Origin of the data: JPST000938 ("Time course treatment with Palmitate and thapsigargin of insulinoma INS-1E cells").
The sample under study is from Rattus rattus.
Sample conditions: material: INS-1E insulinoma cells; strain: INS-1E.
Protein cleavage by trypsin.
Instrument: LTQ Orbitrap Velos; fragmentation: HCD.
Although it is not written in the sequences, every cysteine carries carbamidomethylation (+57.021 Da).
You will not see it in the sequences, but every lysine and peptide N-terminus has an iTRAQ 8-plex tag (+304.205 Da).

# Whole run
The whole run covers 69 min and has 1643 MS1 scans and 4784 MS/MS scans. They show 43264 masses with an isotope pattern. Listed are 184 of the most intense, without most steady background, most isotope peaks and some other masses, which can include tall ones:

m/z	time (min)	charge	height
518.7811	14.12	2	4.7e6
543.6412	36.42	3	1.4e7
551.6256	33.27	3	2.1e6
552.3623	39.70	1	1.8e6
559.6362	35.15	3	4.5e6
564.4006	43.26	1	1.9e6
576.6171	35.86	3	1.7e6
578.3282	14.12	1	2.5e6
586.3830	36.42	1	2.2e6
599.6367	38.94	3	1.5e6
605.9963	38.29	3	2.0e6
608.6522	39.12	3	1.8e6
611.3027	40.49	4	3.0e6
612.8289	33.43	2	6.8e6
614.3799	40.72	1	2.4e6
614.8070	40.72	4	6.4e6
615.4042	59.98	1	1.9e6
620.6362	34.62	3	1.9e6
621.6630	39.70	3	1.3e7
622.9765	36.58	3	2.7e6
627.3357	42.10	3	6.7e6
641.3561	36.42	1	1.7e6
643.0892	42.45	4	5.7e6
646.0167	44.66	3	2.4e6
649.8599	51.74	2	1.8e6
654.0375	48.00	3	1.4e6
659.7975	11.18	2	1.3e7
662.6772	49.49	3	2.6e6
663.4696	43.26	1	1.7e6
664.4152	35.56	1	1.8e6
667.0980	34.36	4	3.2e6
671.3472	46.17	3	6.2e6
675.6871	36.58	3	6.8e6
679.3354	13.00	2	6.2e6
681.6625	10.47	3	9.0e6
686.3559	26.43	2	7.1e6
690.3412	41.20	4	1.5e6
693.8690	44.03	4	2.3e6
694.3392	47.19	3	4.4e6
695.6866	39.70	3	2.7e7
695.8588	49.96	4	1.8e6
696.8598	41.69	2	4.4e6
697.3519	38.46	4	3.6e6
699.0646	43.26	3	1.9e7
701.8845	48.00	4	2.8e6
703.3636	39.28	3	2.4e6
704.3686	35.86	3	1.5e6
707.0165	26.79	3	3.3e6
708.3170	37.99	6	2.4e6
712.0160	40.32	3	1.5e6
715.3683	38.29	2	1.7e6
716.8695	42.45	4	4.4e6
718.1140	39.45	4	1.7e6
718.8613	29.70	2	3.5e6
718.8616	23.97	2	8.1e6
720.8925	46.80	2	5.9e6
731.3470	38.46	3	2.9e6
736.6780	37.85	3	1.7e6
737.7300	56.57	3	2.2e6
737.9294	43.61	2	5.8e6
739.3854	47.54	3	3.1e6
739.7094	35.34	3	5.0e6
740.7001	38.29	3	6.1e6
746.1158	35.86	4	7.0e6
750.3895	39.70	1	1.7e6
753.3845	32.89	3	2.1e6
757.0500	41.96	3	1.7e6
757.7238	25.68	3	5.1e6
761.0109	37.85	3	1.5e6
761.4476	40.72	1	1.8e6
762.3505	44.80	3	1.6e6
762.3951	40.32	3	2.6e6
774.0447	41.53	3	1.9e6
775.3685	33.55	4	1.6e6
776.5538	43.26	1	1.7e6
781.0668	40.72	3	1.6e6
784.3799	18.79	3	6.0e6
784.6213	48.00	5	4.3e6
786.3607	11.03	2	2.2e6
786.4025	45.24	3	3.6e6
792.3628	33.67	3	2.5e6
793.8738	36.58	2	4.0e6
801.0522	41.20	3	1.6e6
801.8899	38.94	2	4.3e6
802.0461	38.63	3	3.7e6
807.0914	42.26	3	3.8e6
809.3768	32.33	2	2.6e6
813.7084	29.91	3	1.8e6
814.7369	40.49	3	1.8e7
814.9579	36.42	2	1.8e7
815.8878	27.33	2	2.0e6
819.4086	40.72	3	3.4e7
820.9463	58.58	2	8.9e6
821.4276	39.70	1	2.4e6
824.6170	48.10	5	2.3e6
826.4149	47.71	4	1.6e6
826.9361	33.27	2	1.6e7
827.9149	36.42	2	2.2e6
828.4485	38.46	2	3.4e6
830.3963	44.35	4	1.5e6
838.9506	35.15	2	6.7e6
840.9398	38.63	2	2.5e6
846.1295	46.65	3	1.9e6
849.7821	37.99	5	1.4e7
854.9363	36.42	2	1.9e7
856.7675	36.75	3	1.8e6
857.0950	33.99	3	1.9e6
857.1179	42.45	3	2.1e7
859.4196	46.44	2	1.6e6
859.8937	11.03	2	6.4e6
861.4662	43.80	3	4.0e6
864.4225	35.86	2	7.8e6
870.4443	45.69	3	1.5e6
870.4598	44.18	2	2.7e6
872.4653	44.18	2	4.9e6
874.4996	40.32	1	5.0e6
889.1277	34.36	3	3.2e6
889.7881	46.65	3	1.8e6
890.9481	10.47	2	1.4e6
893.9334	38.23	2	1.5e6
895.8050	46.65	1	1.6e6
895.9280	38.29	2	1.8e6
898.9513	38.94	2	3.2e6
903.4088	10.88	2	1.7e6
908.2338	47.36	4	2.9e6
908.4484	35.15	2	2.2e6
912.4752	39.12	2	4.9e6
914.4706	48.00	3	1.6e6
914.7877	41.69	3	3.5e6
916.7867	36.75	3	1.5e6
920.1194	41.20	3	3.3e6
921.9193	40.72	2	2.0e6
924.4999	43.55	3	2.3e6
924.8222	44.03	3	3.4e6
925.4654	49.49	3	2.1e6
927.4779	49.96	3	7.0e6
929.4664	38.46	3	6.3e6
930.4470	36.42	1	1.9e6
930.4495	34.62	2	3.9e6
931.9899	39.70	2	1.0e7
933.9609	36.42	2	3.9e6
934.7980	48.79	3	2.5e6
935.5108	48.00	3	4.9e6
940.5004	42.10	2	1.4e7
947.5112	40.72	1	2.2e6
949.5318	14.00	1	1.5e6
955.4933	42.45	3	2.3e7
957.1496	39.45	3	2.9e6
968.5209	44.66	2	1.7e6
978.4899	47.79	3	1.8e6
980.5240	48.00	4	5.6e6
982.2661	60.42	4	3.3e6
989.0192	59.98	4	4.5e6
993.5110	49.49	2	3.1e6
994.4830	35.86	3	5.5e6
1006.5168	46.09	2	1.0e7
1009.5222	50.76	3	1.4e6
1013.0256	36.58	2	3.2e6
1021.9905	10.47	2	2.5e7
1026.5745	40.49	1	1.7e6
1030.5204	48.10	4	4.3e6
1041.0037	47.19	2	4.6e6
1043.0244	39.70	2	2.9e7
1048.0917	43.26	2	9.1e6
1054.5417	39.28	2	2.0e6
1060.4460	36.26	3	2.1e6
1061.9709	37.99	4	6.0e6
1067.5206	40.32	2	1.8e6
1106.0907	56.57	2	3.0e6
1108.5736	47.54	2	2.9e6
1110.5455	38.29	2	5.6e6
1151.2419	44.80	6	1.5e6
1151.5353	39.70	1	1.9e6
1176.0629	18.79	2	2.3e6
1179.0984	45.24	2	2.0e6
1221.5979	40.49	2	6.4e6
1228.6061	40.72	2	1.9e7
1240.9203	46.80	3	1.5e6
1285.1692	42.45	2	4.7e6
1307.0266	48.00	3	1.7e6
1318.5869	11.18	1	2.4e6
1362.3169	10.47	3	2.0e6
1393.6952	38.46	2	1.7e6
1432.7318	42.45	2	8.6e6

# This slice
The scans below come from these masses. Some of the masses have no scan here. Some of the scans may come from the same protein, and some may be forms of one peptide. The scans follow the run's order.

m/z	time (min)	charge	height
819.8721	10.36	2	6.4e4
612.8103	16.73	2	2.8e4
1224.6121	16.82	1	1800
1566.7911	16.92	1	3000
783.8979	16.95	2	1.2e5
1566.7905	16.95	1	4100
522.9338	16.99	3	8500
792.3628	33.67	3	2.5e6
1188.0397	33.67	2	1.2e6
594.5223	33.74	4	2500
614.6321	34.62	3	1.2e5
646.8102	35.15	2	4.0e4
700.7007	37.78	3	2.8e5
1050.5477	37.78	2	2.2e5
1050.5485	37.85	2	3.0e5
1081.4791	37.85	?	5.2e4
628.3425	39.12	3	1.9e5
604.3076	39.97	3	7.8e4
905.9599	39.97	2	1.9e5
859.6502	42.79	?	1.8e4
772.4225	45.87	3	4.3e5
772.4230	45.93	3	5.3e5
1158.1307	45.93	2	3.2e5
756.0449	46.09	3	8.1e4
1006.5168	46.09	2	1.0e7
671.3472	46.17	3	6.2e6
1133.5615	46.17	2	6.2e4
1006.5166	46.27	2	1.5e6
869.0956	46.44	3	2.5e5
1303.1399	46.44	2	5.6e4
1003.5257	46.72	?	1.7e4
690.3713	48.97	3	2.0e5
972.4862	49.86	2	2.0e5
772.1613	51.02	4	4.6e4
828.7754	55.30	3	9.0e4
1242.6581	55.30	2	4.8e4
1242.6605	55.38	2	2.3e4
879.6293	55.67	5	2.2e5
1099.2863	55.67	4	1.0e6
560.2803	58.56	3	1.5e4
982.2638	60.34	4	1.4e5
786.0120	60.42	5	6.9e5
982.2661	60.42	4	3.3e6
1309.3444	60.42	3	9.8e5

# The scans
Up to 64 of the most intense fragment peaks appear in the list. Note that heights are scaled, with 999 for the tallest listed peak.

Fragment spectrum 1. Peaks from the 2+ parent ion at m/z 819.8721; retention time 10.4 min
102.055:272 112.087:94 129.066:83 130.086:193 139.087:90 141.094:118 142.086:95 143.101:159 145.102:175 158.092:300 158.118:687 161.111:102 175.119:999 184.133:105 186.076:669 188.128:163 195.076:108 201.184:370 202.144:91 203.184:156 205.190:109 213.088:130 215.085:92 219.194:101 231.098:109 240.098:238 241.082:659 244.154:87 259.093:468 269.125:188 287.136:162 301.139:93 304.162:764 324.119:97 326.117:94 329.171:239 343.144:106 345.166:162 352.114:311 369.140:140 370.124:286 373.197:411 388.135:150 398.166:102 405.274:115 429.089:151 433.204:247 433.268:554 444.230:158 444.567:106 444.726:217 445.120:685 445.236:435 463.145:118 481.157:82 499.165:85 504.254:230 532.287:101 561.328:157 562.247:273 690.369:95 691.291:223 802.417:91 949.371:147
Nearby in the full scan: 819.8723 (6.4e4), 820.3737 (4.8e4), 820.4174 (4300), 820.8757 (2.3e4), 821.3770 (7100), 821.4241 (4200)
Call: QQEEEEEEER, 99%
Protein: Chromogranin-A (Chga, P10354, Rattus norvegicus)
Explained peaks:
102.055 imm E
112.087 imm R-NH3
158.092 y1-NH3
175.119 y1
287.136 y2-NH3
304.162 y2
370.124 int EEE-H2O
388.135 int EEE
405.274 a1
433.204 y3
433.268 b1
561.328 b2
562.247 y4
690.369 b3
691.291 y5
949.371 y7

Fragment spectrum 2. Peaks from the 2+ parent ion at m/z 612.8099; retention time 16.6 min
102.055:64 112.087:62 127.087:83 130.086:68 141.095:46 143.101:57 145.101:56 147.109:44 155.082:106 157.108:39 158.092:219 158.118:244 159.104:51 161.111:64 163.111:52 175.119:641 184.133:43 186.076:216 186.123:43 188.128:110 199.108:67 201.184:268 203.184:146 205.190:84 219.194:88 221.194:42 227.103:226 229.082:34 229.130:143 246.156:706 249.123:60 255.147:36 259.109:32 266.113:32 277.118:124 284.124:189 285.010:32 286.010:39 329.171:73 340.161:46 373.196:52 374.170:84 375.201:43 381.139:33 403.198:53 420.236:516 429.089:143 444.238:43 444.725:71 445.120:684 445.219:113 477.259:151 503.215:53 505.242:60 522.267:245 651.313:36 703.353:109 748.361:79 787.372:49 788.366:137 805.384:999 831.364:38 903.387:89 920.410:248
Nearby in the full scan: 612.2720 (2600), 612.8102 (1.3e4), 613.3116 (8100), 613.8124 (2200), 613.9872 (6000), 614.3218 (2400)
Call: N[Deamidated]GPEFEAR, 99%
Protein: Splicing factor 3A subunit 1 (Sf3a1, D3ZQM0, Rattus norvegicus)
Explained peaks:
102.055 imm E
112.087 imm R-NH3
127.087 int GP-CO
155.082 int GP
157.108 y1-H2O
158.092 y1-NH3
175.119 y1
199.108 int PE-CO
227.103 int PE
229.130 y2-NH3
246.156 y2
249.123 int EF-CO
259.109 int EF-H2O
266.113 int GPE-H2O
277.118 int EF
284.124 int GPE
374.170 int PEF
375.201 y3
403.198 y7++
420.236 b1
477.259 b2
503.215 int PEFE
505.242 y4-NH3
522.267 y4
651.313 y5
703.353 b4
748.361 y6
787.372 y7-H2O
788.366 y7-NH3
805.384 y7

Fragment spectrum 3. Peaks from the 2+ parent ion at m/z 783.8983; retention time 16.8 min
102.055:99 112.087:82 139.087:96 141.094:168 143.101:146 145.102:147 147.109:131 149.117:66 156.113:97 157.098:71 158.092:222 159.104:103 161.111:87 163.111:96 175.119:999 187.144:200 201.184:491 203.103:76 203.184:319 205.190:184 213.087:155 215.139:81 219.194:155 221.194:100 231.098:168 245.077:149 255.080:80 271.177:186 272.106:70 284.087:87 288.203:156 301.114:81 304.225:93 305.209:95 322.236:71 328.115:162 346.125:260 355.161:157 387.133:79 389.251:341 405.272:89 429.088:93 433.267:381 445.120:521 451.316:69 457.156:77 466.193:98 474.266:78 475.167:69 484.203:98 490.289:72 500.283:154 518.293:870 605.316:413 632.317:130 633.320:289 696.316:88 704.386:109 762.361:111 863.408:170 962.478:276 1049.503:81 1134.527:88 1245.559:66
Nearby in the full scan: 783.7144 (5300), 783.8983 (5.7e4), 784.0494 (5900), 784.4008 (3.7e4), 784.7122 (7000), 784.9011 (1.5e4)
Call: QGDVTEDETIR, 99%
Protein: Vacuolar protein-sorting-associated protein 36 (Vps36, P0C0A2, Rattus norvegicus)
Explained peaks:
102.055 imm E
112.087 imm R-NH3
158.092 y1-NH3
175.119 y1
187.144 int TI-CO
203.103 int TE-CO
213.087 int TE-H2O
215.139 int TI
231.098 int TE
245.077 int ED
271.177 y2-NH3
288.203 y2
305.209 tag ion
328.115 int TED-H2O
346.125 int TED
389.251 y3
405.272 a1
433.267 b1
475.167 int TEDE
490.289 b2
500.283 y4-H2O
518.293 y4
605.316 b3
633.320 y5
704.386 b4
762.361 y6
863.408 y7
962.478 y8
1049.503 b7
1134.527 y10

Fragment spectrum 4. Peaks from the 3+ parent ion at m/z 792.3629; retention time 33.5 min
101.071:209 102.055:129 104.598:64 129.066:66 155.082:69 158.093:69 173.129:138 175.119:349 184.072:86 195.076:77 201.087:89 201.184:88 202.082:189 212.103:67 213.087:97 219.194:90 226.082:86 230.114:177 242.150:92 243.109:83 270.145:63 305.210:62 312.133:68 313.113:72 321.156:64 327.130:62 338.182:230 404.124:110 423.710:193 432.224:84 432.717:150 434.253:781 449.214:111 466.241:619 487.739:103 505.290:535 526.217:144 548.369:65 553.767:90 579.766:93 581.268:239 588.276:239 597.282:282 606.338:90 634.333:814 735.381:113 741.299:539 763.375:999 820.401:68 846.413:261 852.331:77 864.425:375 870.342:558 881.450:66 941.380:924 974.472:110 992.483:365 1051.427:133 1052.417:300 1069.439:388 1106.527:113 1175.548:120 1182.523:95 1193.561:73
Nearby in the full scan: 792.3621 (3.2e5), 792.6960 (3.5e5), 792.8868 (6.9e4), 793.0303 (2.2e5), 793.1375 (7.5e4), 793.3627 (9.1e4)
Call: EAEETQNSLQAECDQYR, 99%
Protein: Ribosome-binding protein 1 (Rrbp1, F1M853, Rattus norvegicus)
Explained peaks:
101.071 imm Q
102.055 imm E
158.093 y1-NH3
175.119 y1
184.072 int NS-H2O
201.087 int AE
202.082 int NS
212.103 int TQ-H2O
230.114 int TQ
242.150 int LQ
243.109 int QN
305.210 tag ion
321.156 y2-NH3
338.182 y2
404.124 int CDQ
434.253 b1
449.214 y3-NH3
466.241 y3
505.290 b2
526.217 y8-H2O++
581.268 y4
606.338 a3
634.333 b3
735.381 a4
741.299 y5
763.375 b4
846.413 b5-H2O
852.331 y6-H2O
864.425 b5
870.342 y6
941.380 y7
974.472 b6-H2O
992.483 b6
1051.427 y8-H2O
1052.417 y8-NH3
1069.439 y8
1106.527 b7
1175.548 b8-H2O
1182.523 y9
1193.561 b8

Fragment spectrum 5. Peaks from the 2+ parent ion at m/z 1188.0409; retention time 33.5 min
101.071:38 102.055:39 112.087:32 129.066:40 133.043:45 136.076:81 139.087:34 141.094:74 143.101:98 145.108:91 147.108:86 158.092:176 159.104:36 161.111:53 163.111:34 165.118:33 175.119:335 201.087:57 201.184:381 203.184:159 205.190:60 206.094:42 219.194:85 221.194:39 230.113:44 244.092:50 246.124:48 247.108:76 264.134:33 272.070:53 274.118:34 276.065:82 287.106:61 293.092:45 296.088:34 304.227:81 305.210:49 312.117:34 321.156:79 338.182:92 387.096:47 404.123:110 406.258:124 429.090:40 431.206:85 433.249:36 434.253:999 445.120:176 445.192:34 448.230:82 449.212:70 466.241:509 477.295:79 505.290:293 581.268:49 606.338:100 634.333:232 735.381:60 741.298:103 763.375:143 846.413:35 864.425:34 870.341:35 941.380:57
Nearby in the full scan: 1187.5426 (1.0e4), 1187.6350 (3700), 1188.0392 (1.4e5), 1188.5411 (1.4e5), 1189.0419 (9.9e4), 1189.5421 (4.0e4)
The same neutral mass as scan 4, at another charge and at about the same time. Shared peaks include scan 4's b5, y1, y2, y3, y4, y5, y6 and y7.
Call: EAEETQNSLQAECDQYR, 99%
Protein: Ribosome-binding protein 1 (Rrbp1, F1M853, Rattus norvegicus)
Explained peaks:
101.071 imm Q
102.055 imm E
112.087 imm R-NH3
133.043 imm C(cam)
136.076 imm Y
158.092 y1-NH3
175.119 y1
201.087 int AE
230.113 int TQ
244.092 int DQ
276.065 int CD
305.210 tag ion
321.156 y2-NH3
338.182 y2
404.123 int CDQ
406.258 a1
434.253 b1
448.230 y3-H2O
449.212 y3-NH3
466.241 y3
477.295 a2
505.290 b2
581.268 y4
606.338 a3
634.333 b3
735.381 a4
741.298 y5
763.375 b4
846.413 b5-H2O
864.425 b5
870.341 y6
941.380 y7

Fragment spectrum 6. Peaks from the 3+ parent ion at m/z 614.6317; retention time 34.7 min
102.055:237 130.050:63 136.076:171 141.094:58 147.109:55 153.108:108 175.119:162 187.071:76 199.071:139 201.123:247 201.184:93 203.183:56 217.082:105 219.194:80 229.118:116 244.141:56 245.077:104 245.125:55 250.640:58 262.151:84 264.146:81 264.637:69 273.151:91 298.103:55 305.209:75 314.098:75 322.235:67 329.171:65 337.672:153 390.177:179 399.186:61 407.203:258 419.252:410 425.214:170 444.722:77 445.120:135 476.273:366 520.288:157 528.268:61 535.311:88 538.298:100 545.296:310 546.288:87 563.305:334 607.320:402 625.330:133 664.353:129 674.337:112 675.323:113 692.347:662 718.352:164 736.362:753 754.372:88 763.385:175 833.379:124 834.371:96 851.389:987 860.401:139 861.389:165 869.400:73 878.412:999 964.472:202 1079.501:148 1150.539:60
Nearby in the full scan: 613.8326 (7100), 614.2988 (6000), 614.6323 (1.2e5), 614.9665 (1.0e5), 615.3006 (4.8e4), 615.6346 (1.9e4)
Call: not identified

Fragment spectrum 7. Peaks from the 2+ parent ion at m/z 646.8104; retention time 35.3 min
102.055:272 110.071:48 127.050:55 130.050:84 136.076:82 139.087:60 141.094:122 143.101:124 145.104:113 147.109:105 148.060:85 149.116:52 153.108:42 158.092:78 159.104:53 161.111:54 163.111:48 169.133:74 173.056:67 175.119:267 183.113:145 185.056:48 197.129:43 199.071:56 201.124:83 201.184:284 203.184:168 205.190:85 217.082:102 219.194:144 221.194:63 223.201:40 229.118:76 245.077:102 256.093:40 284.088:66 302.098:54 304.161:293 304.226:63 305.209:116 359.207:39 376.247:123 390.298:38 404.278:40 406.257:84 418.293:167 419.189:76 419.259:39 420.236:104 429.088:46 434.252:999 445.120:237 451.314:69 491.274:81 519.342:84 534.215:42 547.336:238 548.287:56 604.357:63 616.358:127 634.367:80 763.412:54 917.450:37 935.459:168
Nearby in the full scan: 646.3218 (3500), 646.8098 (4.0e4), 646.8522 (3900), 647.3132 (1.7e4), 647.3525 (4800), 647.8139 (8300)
Call: none found

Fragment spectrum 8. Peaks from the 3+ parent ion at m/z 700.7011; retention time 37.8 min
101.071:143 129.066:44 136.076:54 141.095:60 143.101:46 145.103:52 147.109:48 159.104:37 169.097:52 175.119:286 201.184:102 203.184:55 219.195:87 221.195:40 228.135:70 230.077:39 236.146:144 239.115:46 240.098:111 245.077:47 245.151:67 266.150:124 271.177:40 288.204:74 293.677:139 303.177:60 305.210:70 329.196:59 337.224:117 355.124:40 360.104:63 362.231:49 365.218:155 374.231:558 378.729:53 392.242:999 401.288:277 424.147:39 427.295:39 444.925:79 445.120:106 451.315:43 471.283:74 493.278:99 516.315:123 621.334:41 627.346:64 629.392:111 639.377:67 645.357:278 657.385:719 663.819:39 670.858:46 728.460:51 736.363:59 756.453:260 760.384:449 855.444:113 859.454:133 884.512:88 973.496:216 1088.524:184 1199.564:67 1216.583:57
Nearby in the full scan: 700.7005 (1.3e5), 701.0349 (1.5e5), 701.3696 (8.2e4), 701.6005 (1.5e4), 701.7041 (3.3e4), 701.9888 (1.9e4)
Call: SPPAVQQDNVDEDLIR, 99%
Protein: Ubiquitin-like modifier-activating enzyme 1 (Uba1, Q5U300, Rattus norvegicus)
Explained peaks:
101.071 imm Q
169.097 int PA
175.119 y1
228.135 int VQ
230.077 int DN
245.077 int DE
266.150 int PPA
271.177 y2-NH3
288.204 y2
305.210 tag ion
360.104 int DED
365.218 int PPAV
392.242 b1
401.288 y3
471.283 b2-H2O
493.278 int PPAVQ
516.315 y4
621.334 int PPAVQQ
627.346 y5-H2O
629.392 a4
639.377 b4-H2O
645.357 y5
657.385 b4
663.819 y11-H2O++
728.460 a5
756.453 b5
760.384 y6
859.454 y7
884.512 b6
973.496 y8
1088.524 y9
1199.564 y10-NH3
1216.583 y10

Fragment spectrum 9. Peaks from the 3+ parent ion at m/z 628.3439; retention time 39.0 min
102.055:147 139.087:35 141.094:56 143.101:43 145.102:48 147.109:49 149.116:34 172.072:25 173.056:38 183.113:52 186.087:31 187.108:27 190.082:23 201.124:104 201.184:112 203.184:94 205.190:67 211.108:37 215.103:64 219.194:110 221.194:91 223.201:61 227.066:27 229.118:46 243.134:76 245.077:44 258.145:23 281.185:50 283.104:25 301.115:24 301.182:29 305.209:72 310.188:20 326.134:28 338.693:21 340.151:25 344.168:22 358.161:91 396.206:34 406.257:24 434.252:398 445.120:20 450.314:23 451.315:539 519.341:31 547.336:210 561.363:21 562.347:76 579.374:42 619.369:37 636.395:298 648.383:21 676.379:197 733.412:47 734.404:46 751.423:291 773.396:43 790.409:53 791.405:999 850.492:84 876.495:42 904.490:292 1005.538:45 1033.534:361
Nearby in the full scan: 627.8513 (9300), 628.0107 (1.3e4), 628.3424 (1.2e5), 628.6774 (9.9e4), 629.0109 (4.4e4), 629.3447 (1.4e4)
Call: ELEDLEVDGQK, 99%
Protein: tRNA (cytosine(34)-C(5))-methyltransferase (Nsun2, D4A3S8, Rattus norvegicus)
Explained peaks:
102.055 imm E
173.056 int DG
186.087 int GQ
187.108 int VD-CO
201.124 int DL-CO
215.103 int VD
227.066 int ED-H2O
229.118 int DL
243.134 int LE
245.077 int ED
301.115 int DGQ
305.209 tag ion
310.188 y3-NH3++
340.151 int LED-H2O
358.161 int LED
406.257 a1
434.252 b1
451.315 y1
519.341 a2
547.336 b2
561.363 y2-H2O
562.347 y2-NH3
579.374 y2
619.369 y3-NH3
636.395 y3
648.383 a3
676.379 b3
733.412 y4-H2O
751.423 y4
773.396 b4-H2O
791.405 b4
850.492 y5
876.495 a5
904.490 b5
1005.538 a6
1033.534 b6

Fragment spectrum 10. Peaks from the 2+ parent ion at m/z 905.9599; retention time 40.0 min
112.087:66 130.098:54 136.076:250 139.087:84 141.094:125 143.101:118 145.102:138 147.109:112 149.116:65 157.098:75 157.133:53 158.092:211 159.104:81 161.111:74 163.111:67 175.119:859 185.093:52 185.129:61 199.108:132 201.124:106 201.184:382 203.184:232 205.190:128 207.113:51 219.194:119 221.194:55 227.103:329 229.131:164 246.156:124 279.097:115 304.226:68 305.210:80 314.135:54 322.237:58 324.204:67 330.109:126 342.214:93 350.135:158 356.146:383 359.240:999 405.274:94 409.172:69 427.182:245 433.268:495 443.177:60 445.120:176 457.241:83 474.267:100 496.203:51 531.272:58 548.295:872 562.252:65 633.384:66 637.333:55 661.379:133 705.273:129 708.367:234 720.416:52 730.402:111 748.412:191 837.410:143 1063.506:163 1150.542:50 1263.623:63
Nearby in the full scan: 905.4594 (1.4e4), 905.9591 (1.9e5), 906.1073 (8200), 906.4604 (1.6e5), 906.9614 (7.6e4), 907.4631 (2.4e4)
Call: QDLSPEEAYDLAR, 99%
Protein: Proteasome subunit beta type-8 (Psmb8, P28064, Rattus norvegicus)
Explained peaks:
112.087 imm R-NH3
136.076 imm Y
157.098 int SP-CO
157.133 int LA-CO
158.092 y1-NH3
175.119 y1
185.093 int SP
185.129 int LA
199.108 int PE-CO
201.124 int LS
227.103 int PE
229.131 y2-NH3
246.156 y2
279.097 int YD
305.210 tag ion
314.135 int SPE
342.214 y3-NH3
350.135 int AYD
356.146 int PEE
359.240 y3
405.274 a1
427.182 int PEEA
433.268 b1
443.177 int SPEE
457.241 y4-NH3
474.267 y4
531.272 b2-NH3
548.295 b2
633.384 a3
637.333 y5
661.379 b3
705.273 int PEEAYD
708.367 y6
720.416 a4
730.402 b4-H2O
748.412 b4
837.410 y7
1063.506 y9
1150.542 y10
1263.623 y11

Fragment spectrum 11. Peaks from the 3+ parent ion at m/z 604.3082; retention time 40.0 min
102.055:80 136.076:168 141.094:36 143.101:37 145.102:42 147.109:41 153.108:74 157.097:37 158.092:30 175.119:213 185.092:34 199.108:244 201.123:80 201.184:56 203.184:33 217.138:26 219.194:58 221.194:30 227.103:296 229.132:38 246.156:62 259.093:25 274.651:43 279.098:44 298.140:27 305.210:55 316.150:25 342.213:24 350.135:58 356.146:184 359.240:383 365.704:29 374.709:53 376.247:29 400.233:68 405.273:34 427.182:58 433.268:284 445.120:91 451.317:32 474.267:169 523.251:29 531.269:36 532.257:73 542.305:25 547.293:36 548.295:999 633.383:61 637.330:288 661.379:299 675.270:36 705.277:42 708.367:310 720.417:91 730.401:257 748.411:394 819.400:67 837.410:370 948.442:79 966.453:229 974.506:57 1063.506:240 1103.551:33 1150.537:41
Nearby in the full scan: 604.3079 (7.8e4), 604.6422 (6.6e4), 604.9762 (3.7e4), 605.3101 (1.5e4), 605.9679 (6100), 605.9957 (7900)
Same neutral mass as scan 10, in a different charge state and at about the same time. Shared peaks include that scan's y2, y3, y4, y5, y6, y7, y9 and y10.
Call: QDLSPEEAYDLAR, 99%
Protein: Proteasome subunit beta type-8 (Psmb8, P28064, Rattus norvegicus)
Explained peaks:
102.055 imm E
136.076 imm Y
157.097 int SP-CO
158.092 y1-NH3
175.119 y1
185.092 int SP
199.108 int PE-CO
201.123 int LS
227.103 int PE
229.132 y2-NH3
246.156 y2
259.093 int EE
279.098 int YD
298.140 int DLS-H2O
305.210 tag ion
316.150 int DLS
342.213 y3-NH3
350.135 int AYD
356.146 int PEE
359.240 y3
405.273 a1
427.182 int PEEA
433.268 b1
474.267 y4
523.251 y9-H2O++
531.269 b2-NH3
532.257 y9++
548.295 b2
633.383 a3
637.330 y5
661.379 b3
705.277 int PEEAYD
708.367 y6
720.417 a4
730.401 b4-H2O
748.411 b4
819.400 y7-H2O
837.410 y7
948.442 y8-H2O
966.453 y8
974.506 b6
1063.506 y9
1103.551 b7
1150.537 y10

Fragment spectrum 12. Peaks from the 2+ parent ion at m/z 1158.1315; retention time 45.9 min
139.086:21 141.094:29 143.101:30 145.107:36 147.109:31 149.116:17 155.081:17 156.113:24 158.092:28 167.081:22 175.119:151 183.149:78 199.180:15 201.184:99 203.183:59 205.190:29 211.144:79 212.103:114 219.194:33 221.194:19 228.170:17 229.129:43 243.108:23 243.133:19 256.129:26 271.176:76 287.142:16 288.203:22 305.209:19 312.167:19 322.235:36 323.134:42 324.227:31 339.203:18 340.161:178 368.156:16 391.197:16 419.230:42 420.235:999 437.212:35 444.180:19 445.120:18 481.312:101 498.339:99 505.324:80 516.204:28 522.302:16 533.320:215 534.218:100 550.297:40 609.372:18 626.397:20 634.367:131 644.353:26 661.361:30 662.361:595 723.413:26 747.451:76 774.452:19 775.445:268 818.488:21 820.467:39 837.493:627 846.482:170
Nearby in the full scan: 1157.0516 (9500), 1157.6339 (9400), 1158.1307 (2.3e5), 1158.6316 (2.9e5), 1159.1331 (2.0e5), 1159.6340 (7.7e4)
Call: DLELAVPGTYDPNQPIIR, 99%
Protein: Serine/threonine-protein kinase mTOR (Mtor, P42346, Rattus norvegicus)
Explained peaks:
155.081 int PG
158.092 y1-NH3
175.119 y1
183.149 int PI-CO
211.144 int PI
212.103 int PN
243.108 int NQ
243.133 int LE
256.129 int PGT
271.176 y2-NH3
288.203 y2
305.209 tag ion
324.227 int PII
339.203 int QPI
340.161 int PNQ
420.235 b1
437.212 int PNQP
481.312 y4-NH3
498.339 y4
505.324 a2
533.320 b2
534.218 int PGTYD
550.297 int PNQPI
609.372 y5-NH3
626.397 y5
634.367 a3
644.353 b3-H2O
662.361 b3
723.413 y6-NH3
747.451 a4
775.445 b4
818.488 a5
820.467 y7-NH3
837.493 y7
846.482 b5

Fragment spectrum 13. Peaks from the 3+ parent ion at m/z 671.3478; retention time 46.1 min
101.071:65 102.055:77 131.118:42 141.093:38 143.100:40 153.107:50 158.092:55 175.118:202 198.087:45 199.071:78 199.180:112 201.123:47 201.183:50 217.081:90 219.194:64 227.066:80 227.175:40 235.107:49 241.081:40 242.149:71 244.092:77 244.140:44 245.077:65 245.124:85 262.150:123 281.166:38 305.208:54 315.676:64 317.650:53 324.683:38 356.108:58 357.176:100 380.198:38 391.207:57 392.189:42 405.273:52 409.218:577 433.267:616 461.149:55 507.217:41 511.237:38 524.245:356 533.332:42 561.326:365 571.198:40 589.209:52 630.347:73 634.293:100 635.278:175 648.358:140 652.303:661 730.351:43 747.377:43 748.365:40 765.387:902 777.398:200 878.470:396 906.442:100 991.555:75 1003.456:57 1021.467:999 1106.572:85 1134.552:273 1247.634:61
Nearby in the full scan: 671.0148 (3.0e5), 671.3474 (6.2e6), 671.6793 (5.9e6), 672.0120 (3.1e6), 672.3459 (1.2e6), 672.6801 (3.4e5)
Call: QQSEEDLLLQDFSR, 99%
Protein: Translocon-associated protein subunit gamma (Ssr3, Q08013, Rattus norvegicus)
Explained peaks:
101.071 imm Q
102.055 imm E
158.092 y1-NH3
175.118 y1
199.071 int SE-H2O
199.180 int LL-CO
217.081 int SE
227.066 int ED-H2O
227.175 int LL
235.107 int FS
242.149 int LQ
244.092 int QD
244.140 y2-H2O
245.077 int ED
245.124 y2-NH3
262.150 y2
305.208 tag ion
317.650 y5-H2O++
357.176 int LQD
391.207 y3-H2O
392.189 y3-NH3
405.273 a1
409.218 y3
433.267 b1
461.149 int SEED
507.217 y4-NH3
524.245 y4
533.332 a2
561.326 b2
630.347 b3-H2O
634.293 y5-H2O
635.278 y5-NH3
648.358 b3
652.303 y5
747.377 y6-H2O
748.365 y6-NH3
765.387 y6
777.398 b4
878.470 y7
906.442 b5
991.555 y8
1003.456 b6-H2O
1021.467 b6
1106.572 y9
1134.552 b7
1247.634 b8

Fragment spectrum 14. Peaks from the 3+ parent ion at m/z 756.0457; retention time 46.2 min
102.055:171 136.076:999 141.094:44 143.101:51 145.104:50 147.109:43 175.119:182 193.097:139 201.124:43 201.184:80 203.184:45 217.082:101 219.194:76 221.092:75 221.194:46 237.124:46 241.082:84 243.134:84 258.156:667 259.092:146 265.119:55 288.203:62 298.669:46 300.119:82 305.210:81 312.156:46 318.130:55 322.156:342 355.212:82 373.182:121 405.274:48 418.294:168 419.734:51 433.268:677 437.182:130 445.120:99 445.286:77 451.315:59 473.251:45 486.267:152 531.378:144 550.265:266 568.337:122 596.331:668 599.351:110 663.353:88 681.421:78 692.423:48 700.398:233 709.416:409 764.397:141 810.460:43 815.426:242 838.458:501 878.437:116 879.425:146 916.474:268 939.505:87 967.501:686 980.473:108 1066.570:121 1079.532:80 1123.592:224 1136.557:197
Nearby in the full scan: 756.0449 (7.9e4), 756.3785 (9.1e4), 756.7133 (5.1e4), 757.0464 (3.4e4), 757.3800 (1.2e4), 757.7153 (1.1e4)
Call: QYLEEVGYTDTILDM[Oxidation]R, 99%
Protein: Striatin 4 (Strn4, A0A8I6AK86, Rattus norvegicus)
Explained peaks:
102.055 imm E
136.076 imm Y
175.119 y1
193.097 int GY-CO
217.082 int TD
221.092 int GY
237.124 int YT-CO
241.082 int EE-H2O
243.134 int LE
258.156 y2-CH4SO
259.092 int EE
265.119 int YT
300.119 int TDT-H2O
305.210 tag ion
318.130 int TDT
322.156 y2
373.182 y3-CH4SO
405.274 a1
433.268 b1
437.182 y3
486.267 y4-CH4SO
550.265 y4
568.337 a2
596.331 b2
599.351 y5-CH4SO
663.353 y5
681.421 a3
700.398 y6-CH4SO
709.416 b3
764.397 y6
810.460 a4
815.426 y7-CH4SO
838.458 b4
879.425 y7
916.474 y8-CH4SO
939.505 a5
967.501 b5
980.473 y8
1066.570 b6
1079.532 y9-CH4SO
1123.592 b7
1136.557 y10-CH4SO

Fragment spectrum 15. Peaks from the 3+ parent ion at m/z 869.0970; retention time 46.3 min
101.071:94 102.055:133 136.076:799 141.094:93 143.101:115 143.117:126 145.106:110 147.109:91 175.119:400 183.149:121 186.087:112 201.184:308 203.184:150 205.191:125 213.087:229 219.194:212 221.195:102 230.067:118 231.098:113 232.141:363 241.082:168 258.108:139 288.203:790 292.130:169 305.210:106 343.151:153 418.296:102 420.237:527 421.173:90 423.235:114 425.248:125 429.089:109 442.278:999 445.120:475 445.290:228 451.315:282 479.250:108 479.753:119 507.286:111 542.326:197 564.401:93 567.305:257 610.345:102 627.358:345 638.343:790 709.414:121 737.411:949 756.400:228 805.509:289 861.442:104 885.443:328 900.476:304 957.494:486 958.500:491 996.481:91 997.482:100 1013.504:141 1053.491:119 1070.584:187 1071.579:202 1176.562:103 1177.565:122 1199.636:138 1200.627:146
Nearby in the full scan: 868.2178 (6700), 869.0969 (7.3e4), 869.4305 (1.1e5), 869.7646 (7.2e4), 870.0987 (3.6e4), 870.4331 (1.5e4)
Call: DFAVYGLETEYQEEGQPLGR, 99%
Protein: Sad1 and UNC84 domain containing 1 (Sun1, A0A8I6A5F2, Rattus norvegicus)
Explained peaks:
101.071 imm Q
102.055 imm E
136.076 imm Y
175.119 y1
186.087 int GQ
213.087 int ET-H2O
231.098 int ET
232.141 y2
258.108 int QE
292.130 int YQ
305.210 tag ion
420.237 b1
421.173 int EYQ
425.248 y4-NH3
442.278 y4
567.305 b2
610.345 a3
627.358 y6
638.343 b3
709.414 a4
737.411 b4
756.400 y7
885.443 y8
900.476 b5
957.494 b6
958.500 b6 isotope
996.481 y9-NH3
997.482 y9-NH3 isotope
1013.504 y9
1070.584 b7
1071.579 b7 isotope
1176.562 y10
1177.565 y10 isotope
1199.636 b8
1200.627 b8 isotope

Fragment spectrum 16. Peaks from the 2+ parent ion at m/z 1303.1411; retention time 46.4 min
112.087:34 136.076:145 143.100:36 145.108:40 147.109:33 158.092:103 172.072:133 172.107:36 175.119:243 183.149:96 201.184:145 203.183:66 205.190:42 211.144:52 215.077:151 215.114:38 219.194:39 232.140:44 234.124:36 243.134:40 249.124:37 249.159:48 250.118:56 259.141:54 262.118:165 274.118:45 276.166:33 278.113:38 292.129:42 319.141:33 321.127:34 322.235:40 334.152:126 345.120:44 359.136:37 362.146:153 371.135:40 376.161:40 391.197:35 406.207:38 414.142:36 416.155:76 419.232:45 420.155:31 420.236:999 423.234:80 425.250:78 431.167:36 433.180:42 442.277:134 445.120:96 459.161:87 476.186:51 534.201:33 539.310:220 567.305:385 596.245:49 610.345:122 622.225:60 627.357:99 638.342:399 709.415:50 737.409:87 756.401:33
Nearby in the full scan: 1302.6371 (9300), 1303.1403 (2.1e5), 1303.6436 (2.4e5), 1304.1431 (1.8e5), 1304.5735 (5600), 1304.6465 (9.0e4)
Same neutral mass as scan 15, in a different charge state and at about the same time. Shared peaks include that scan's b2, b3, b4, y1, y2, y4, y6 and y7.
Call: DFAVYGLETEYQEEGQPLGR, 90%
Protein: Sad1 and UNC84 domain containing 1 (Sun1, A0A8I6A5F2, Rattus norvegicus)
Explained peaks:
112.087 imm R-NH3
136.076 imm Y
158.092 y1-NH3
175.119 y1
183.149 int PL-CO
211.144 int PL
215.114 y2-NH3
232.140 y2
243.134 int LE
292.129 int YQ
391.197 int AVYG
420.236 b1
425.250 y4-NH3
442.277 y4
539.310 a2
567.305 b2
610.345 a3
627.357 y6
638.342 b3
709.415 a4
737.409 b4
756.401 y7

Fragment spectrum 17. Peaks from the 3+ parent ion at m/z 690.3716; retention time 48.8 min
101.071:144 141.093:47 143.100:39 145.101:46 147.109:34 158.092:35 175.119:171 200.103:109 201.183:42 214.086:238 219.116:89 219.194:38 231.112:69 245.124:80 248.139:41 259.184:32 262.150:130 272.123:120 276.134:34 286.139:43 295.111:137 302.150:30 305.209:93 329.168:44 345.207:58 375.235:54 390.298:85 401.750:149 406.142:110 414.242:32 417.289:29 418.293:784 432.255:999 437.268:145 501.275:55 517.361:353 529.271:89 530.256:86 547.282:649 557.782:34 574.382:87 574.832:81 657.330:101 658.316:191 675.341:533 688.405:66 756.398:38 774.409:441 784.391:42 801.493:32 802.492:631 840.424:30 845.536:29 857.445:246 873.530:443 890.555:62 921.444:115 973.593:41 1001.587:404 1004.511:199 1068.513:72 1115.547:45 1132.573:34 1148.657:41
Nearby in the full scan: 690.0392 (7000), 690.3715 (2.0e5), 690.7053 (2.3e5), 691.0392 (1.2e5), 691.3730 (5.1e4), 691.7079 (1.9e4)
Call: IVGDLAQFM[Oxidation]VQN[Deamidated]GLSR, 99%
Protein: Pyruvate carboxylase, mitochondrial (Pc, P52873, Rattus norvegicus)
Explained peaks:
101.071 imm Q
158.092 y1-NH3
175.119 y1
200.103 int AQ
245.124 y2-NH3
248.139 int QF-CO
262.150 y2
272.123 int VGD
276.134 int QF
286.139 int GDL
295.111 int FM[Oxidation]
305.209 tag ion
329.168 y6-H2O++
375.235 y3
390.298 a1
414.242 y4-H2O
418.293 b1
432.255 y4
517.361 b2
529.271 y5-H2O
530.256 y5-NH3
547.282 y5
574.382 b3
657.330 y6-H2O
658.316 y6-NH3
675.341 y6
756.398 y7-H2O
774.409 y7
802.492 b5
845.536 a6
857.445 y8-CH4SO
873.530 b6
921.444 y8
973.593 a7
1001.587 b7
1004.511 y9-CH4SO
1068.513 y9
1132.573 y10-CH4SO
1148.657 b8

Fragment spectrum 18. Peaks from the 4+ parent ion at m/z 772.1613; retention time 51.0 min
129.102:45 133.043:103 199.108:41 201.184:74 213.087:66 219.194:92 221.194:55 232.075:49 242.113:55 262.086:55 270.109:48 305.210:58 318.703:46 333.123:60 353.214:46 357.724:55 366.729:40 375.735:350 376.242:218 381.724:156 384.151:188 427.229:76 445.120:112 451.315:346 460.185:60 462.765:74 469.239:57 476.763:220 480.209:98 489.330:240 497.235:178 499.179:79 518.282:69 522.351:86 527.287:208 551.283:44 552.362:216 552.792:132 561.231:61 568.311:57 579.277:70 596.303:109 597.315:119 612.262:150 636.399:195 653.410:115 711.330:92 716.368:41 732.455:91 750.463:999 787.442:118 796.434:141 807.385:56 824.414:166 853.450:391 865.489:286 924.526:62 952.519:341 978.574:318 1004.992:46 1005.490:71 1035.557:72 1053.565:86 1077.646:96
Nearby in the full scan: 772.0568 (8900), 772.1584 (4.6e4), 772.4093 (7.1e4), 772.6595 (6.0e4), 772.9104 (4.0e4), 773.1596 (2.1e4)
Call: ALFCGVTCALDPDGNLVLDPTTK, 99%
Protein: Exosome complex component RRP46 (Exosc5, A0A8I6GHQ8, Rattus norvegicus)
Explained peaks:
133.043 imm C(cam)
199.108 int PT
213.087 int DP
232.075 int CA
262.086 int TC
270.109 int PDG
305.210 tag ion
333.123 int TCA
366.729 y4-H2O++
375.735 y4++
376.242 y4++ isotope
384.151 int PDGN
451.315 y1
460.185 int CALD
489.330 b2
497.235 int PDGNL
552.362 y2
596.303 int PDGNLV
636.399 b3
653.410 y3
732.455 y4-H2O
750.463 y4
787.442 y12++
796.434 b4
853.450 b5
865.489 y5
924.526 a6
952.519 b6
978.574 y6
1035.557 b7-H2O
1053.565 b7
1077.646 y7

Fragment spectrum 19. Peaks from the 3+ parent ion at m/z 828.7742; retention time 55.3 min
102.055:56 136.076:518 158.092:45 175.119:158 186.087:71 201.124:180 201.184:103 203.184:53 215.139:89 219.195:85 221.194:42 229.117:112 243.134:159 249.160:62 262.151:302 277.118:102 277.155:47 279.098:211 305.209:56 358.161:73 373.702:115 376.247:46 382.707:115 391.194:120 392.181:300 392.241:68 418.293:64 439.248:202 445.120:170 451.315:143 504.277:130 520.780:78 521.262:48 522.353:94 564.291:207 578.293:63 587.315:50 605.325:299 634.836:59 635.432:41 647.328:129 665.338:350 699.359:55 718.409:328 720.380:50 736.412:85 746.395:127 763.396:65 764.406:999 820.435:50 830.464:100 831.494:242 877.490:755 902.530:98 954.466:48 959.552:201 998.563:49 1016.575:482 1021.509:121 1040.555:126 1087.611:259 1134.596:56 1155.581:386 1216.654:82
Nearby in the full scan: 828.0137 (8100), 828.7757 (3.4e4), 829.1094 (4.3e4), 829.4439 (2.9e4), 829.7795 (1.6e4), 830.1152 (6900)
Call: SGDTVLYDLEAGGALLTLESR, 99%
Protein: Striatin 4 (Strn4, A0A8I6AK86, Rattus norvegicus)
Explained peaks:
102.055 imm E
136.076 imm Y
158.092 y1-NH3
175.119 y1
186.087 int AGG
201.124 int TV
215.139 int LT
229.117 int DL
243.134 int LE
249.160 int LY-CO
262.151 y2
277.155 int LY
279.098 int YD
305.209 tag ion
358.161 int DLE
391.194 y3
392.181 int LYD
392.241 b1
504.277 y4
564.291 b3
587.315 y5-H2O
605.325 y5
647.328 b4-H2O
665.338 b4
718.409 y6
736.412 a5
746.395 b5-H2O
764.406 b5
831.494 y7
877.490 b6
902.530 y8
959.552 y9
998.563 y10-H2O
1016.575 y10
1040.555 b7
1087.611 y11
1155.581 b8
1216.654 y12

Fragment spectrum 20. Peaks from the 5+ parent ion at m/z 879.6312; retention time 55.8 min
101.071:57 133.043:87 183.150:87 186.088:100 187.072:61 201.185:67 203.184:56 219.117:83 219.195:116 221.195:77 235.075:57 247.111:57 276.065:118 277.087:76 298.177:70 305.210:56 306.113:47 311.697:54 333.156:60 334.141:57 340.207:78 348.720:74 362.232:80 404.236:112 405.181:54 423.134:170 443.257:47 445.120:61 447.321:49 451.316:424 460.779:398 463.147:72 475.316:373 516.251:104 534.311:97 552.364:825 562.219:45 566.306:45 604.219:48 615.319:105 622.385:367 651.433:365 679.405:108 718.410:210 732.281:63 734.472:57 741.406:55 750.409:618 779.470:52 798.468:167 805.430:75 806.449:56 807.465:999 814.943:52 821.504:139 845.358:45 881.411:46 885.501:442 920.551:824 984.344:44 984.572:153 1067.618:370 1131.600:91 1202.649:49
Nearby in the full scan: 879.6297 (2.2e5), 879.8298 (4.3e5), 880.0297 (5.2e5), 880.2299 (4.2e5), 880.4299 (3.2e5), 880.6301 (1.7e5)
Call: GLFGQLFCDFGEEM[Oxidation]VLTDSNGEQPLSAM[Dioxidation]VSMVTK, 20% / GLFGQLFCDFGEEM[Oxidation]VLTDSNGEQPLSAMVSM[Dioxidation]VTK, 20%
Protein: Ubiquitin-like modifier-activating enzyme 1 (Uba1, Q5U300, Rattus norvegicus), if the peptide is right
Explained peaks under the best match:
101.071 imm Q
133.043 imm C(cam)
186.088 int GQ
187.072 int GE
219.117 int M[Oxidation]V-CO
235.075 int AM[Dioxidation]
247.111 int M[Oxidation]V
276.065 int CD
277.087 int EM[Oxidation]
298.177 int PLS
305.210 tag ion
333.156 int FGQ
334.141 int FGE
362.232 b1
423.134 int FCD
447.321 a2
451.316 y1
463.147 int GEEM[Oxidation]
475.316 b2
552.364 y2
566.306 y7++
622.385 b3
651.433 y3
679.405 b4
741.406 y11-H2O++
750.409 y11++
779.470 a5
805.430 y12-H2O++
807.465 b5
920.551 b6
1067.618 b7
1131.600 y7
1202.649 y8

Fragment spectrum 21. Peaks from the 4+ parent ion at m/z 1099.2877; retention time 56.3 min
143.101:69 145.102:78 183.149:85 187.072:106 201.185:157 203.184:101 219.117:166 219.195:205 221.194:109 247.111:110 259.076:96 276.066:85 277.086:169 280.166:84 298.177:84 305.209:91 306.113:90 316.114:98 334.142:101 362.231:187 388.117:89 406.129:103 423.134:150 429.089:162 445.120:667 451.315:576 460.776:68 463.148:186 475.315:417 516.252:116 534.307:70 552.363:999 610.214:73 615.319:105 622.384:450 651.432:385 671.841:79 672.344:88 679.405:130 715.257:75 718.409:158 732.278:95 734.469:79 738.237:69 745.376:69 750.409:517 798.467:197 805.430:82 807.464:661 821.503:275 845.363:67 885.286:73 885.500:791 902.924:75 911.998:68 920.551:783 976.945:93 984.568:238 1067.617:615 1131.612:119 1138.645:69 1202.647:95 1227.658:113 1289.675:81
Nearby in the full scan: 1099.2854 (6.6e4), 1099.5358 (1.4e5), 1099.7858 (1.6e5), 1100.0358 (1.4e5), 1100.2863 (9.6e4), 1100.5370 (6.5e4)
Call: GLFGQLFCDFGEEM[Oxidation]VLTDSNGEQPLSAMVSM[Dioxidation]VTK, 20% / GLFGQLFCDFGEEM[Oxidation]VLTDSNGEQPLSAM[Dioxidation]VSMVTK, 20%
Protein: Ubiquitin-like modifier-activating enzyme 1 (Uba1, Q5U300, Rattus norvegicus), if the peptide is right
Explained peaks under the best match:
187.072 int GE
219.117 int M[Oxidation]V-CO
247.111 int M[Oxidation]V
259.076 int EM[Oxidation]-H2O
276.066 int CD
277.086 int EM[Oxidation]
280.166 int PLS-H2O
298.177 int PLS
305.209 tag ion
316.114 int GEE
334.142 int FGE
362.231 b1
388.117 int EEM[Oxidation]-H2O
406.129 int EEM[Oxidation]
423.134 int FCD
451.315 y1
463.148 int GEEM[Oxidation]
475.315 b2
552.363 y2
622.384 b3
651.432 y3
679.405 b4
750.409 y11++
805.430 y12-H2O++
807.464 b5
920.551 b6
1067.617 b7
1131.612 y7
1202.647 y8
1227.658 b8
1289.675 y9

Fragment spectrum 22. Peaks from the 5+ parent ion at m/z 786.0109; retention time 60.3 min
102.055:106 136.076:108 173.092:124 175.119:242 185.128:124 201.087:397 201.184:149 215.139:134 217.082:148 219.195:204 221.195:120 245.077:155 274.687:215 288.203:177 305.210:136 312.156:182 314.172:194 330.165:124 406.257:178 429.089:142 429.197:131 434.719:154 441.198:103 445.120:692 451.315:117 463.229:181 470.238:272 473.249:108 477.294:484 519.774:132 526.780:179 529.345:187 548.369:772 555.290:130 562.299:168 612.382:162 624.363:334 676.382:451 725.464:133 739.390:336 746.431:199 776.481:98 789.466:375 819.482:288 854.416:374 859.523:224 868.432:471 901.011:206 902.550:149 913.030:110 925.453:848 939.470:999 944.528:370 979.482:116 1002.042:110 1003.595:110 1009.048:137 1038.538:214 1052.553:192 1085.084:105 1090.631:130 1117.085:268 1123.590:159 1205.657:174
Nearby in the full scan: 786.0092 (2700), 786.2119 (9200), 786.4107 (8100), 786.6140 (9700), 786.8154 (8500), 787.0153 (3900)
Call: TAFDDAIAELDTLNEDSYKDSTLIM[Oxidation]QLLR, 99%
Protein: 14-3-3 protein gamma (Ywhag, P61983, Rattus norvegicus)
Explained peaks:
102.055 imm E
136.076 imm Y
175.119 y1
288.203 y2
305.210 tag ion
312.156 int LDT-H2O
314.172 int IAE
330.165 int LDT
406.257 b1
429.197 int AELD
477.294 b2
529.345 y4
612.382 y5-CH4SO
624.363 b3
676.382 y5
725.464 y6-CH4SO
739.390 b4
789.466 y6
819.482 y11++
854.416 b5
901.011 y12++
902.550 y7
925.453 b6
944.528 y13++
1002.042 y14++
1003.595 y8
1038.538 b7
1090.631 y9
1123.590 y16++
1205.657 y10

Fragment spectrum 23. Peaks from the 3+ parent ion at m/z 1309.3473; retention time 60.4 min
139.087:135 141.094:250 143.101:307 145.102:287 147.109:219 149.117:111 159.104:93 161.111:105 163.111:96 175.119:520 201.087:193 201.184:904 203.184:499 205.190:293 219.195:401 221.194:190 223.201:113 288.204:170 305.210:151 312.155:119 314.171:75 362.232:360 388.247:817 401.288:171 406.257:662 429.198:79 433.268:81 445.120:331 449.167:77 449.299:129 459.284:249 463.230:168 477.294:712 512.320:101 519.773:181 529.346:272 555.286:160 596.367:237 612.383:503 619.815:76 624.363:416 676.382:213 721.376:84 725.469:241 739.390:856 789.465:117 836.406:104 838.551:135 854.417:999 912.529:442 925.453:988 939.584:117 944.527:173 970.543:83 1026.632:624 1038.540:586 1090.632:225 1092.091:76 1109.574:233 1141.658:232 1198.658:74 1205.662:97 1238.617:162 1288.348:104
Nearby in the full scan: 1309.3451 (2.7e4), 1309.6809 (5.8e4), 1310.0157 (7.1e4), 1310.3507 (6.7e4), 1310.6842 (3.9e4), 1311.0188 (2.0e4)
The same neutral mass as scan 22, at another charge and at about the same time. Shared peaks include that scan's y1, y2, y4, y5, y6, y9, y10 and y13++.
Call: TAFDDAIAELDTLNEDSYKDSTLIM[Oxidation]QLLR, 99%
Protein: 14-3-3 protein gamma (Ywhag, P61983, Rattus norvegicus)
Explained peaks:
175.119 y1
201.087 int AE
288.204 y2
305.210 tag ion
314.171 int IAE
401.288 y3
406.257 b1
429.198 int AELD
449.167 int AFDD
449.299 a2
459.284 b2-H2O
477.294 b2
512.320 y4-NH3
529.346 y4
596.367 a3
612.383 y5-CH4SO
624.363 b3
676.382 y5
721.376 b4-H2O
725.469 y6-CH4SO
739.390 b4
789.465 y6
836.406 b5-H2O
838.551 y7-CH4SO
854.417 b5
912.529 y13-CH4SO++
925.453 b6
939.584 y8-CH4SO
944.527 y13++
1026.632 y9-CH4SO
1038.540 b7
1090.632 y9
1109.574 b8
1141.658 y10-CH4SO
1205.662 y10
1238.617 b9

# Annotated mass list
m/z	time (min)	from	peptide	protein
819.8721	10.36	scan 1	QQEEEEEEER	Chga
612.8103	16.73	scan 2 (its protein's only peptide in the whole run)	N[Deamidated]GPEFEAR	Sf3a1 (rests on one peptide)
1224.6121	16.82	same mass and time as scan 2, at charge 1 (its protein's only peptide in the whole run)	N[Deamidated]GPEFEAR	Sf3a1 (rests on one peptide)
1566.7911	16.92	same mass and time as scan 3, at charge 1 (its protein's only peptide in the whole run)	QGDVTEDETIR	Vps36 (rests on one peptide)
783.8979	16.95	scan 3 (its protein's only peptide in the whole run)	QGDVTEDETIR	Vps36 (rests on one peptide)
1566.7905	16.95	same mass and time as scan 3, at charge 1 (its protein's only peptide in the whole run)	QGDVTEDETIR	Vps36 (rests on one peptide)
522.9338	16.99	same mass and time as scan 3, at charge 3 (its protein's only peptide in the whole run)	QGDVTEDETIR	Vps36 (rests on one peptide)
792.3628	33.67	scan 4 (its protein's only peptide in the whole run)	EAEETQNSLQAECDQYR	Rrbp1 (rests on one peptide)
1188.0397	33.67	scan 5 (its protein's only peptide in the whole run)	EAEETQNSLQAECDQYR	Rrbp1 (rests on one peptide)
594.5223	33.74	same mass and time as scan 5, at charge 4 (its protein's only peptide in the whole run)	EAEETQNSLQAECDQYR	Rrbp1 (rests on one peptide)
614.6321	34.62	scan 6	unlabelled	-
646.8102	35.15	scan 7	unlabelled	-
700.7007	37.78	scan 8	SPPAVQQDNVDEDLIR	Uba1
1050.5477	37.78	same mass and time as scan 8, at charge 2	SPPAVQQDNVDEDLIR	Uba1
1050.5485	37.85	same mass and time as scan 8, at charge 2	SPPAVQQDNVDEDLIR	Uba1
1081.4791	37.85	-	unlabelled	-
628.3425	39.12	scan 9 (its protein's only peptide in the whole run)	ELEDLEVDGQK	Nsun2 (rests on one peptide)
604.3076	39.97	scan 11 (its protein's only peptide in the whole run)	QDLSPEEAYDLAR	Psmb8 (rests on one peptide)
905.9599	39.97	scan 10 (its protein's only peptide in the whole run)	QDLSPEEAYDLAR	Psmb8 (rests on one peptide)
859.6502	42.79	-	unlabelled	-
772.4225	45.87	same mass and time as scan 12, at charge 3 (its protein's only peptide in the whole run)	DLELAVPGTYDPNQPIIR	Mtor (rests on one peptide)
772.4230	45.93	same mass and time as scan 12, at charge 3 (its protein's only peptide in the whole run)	DLELAVPGTYDPNQPIIR	Mtor (rests on one peptide)
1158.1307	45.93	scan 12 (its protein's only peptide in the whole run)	DLELAVPGTYDPNQPIIR	Mtor (rests on one peptide)
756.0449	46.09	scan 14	QYLEEVGYTDTILDM[Oxidation]R	Strn4
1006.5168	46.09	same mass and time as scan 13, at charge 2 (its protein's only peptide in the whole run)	QQSEEDLLLQDFSR	Ssr3 (rests on one peptide)
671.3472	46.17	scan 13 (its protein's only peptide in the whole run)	QQSEEDLLLQDFSR	Ssr3 (rests on one peptide)
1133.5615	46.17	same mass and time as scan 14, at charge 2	QYLEEVGYTDTILDM[Oxidation]R	Strn4
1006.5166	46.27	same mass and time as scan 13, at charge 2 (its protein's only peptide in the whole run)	QQSEEDLLLQDFSR	Ssr3 (rests on one peptide)
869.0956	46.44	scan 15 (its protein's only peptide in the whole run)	DFAVYGLETEYQEEGQPLGR	Sun1 (rests on one peptide)
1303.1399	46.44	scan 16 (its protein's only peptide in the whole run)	DFAVYGLETEYQEEGQPLGR	Sun1 (rests on one peptide)
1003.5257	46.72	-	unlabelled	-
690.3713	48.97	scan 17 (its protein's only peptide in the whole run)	IVGDLAQFM[Oxidation]VQN[Deamidated]GLSR	Pc (rests on one peptide)
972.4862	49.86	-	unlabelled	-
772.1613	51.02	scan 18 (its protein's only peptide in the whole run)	ALFCGVTCALDPDGNLVLDPTTK	Exosc5 (rests on one peptide)
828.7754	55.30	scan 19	SGDTVLYDLEAGGALLTLESR	Strn4
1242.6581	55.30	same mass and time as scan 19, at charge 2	SGDTVLYDLEAGGALLTLESR	Strn4
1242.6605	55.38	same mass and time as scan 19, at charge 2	SGDTVLYDLEAGGALLTLESR	Strn4
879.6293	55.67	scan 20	GLFGQLFCDFGEEM[Oxidation]VLTDSNGEQPLSAM[Dioxidation]VSMVTK (only a guess)	Uba1, if the peptide is right
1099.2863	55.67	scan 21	GLFGQLFCDFGEEM[Oxidation]VLTDSNGEQPLSAMVSM[Dioxidation]VTK (only a guess)	Uba1, if the peptide is right
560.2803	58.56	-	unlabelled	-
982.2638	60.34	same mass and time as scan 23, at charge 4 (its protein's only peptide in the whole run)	TAFDDAIAELDTLNEDSYKDSTLIM[Oxidation]QLLR	Ywhag (rests on one peptide)
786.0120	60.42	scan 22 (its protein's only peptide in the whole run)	TAFDDAIAELDTLNEDSYKDSTLIM[Oxidation]QLLR	Ywhag (rests on one peptide)
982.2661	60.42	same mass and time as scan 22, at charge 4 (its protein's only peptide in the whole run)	TAFDDAIAELDTLNEDSYKDSTLIM[Oxidation]QLLR	Ywhag (rests on one peptide)
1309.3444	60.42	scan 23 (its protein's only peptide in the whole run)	TAFDDAIAELDTLNEDSYKDSTLIM[Oxidation]QLLR	Ywhag (rests on one peptide)

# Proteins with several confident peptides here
- Scans 14 and 19: 2 peptides of Striatin 4 (Strn4, A0A8I6AK86, Rattus norvegicus). These scans cover residues 179-194 and 618-638 of its 759 residues.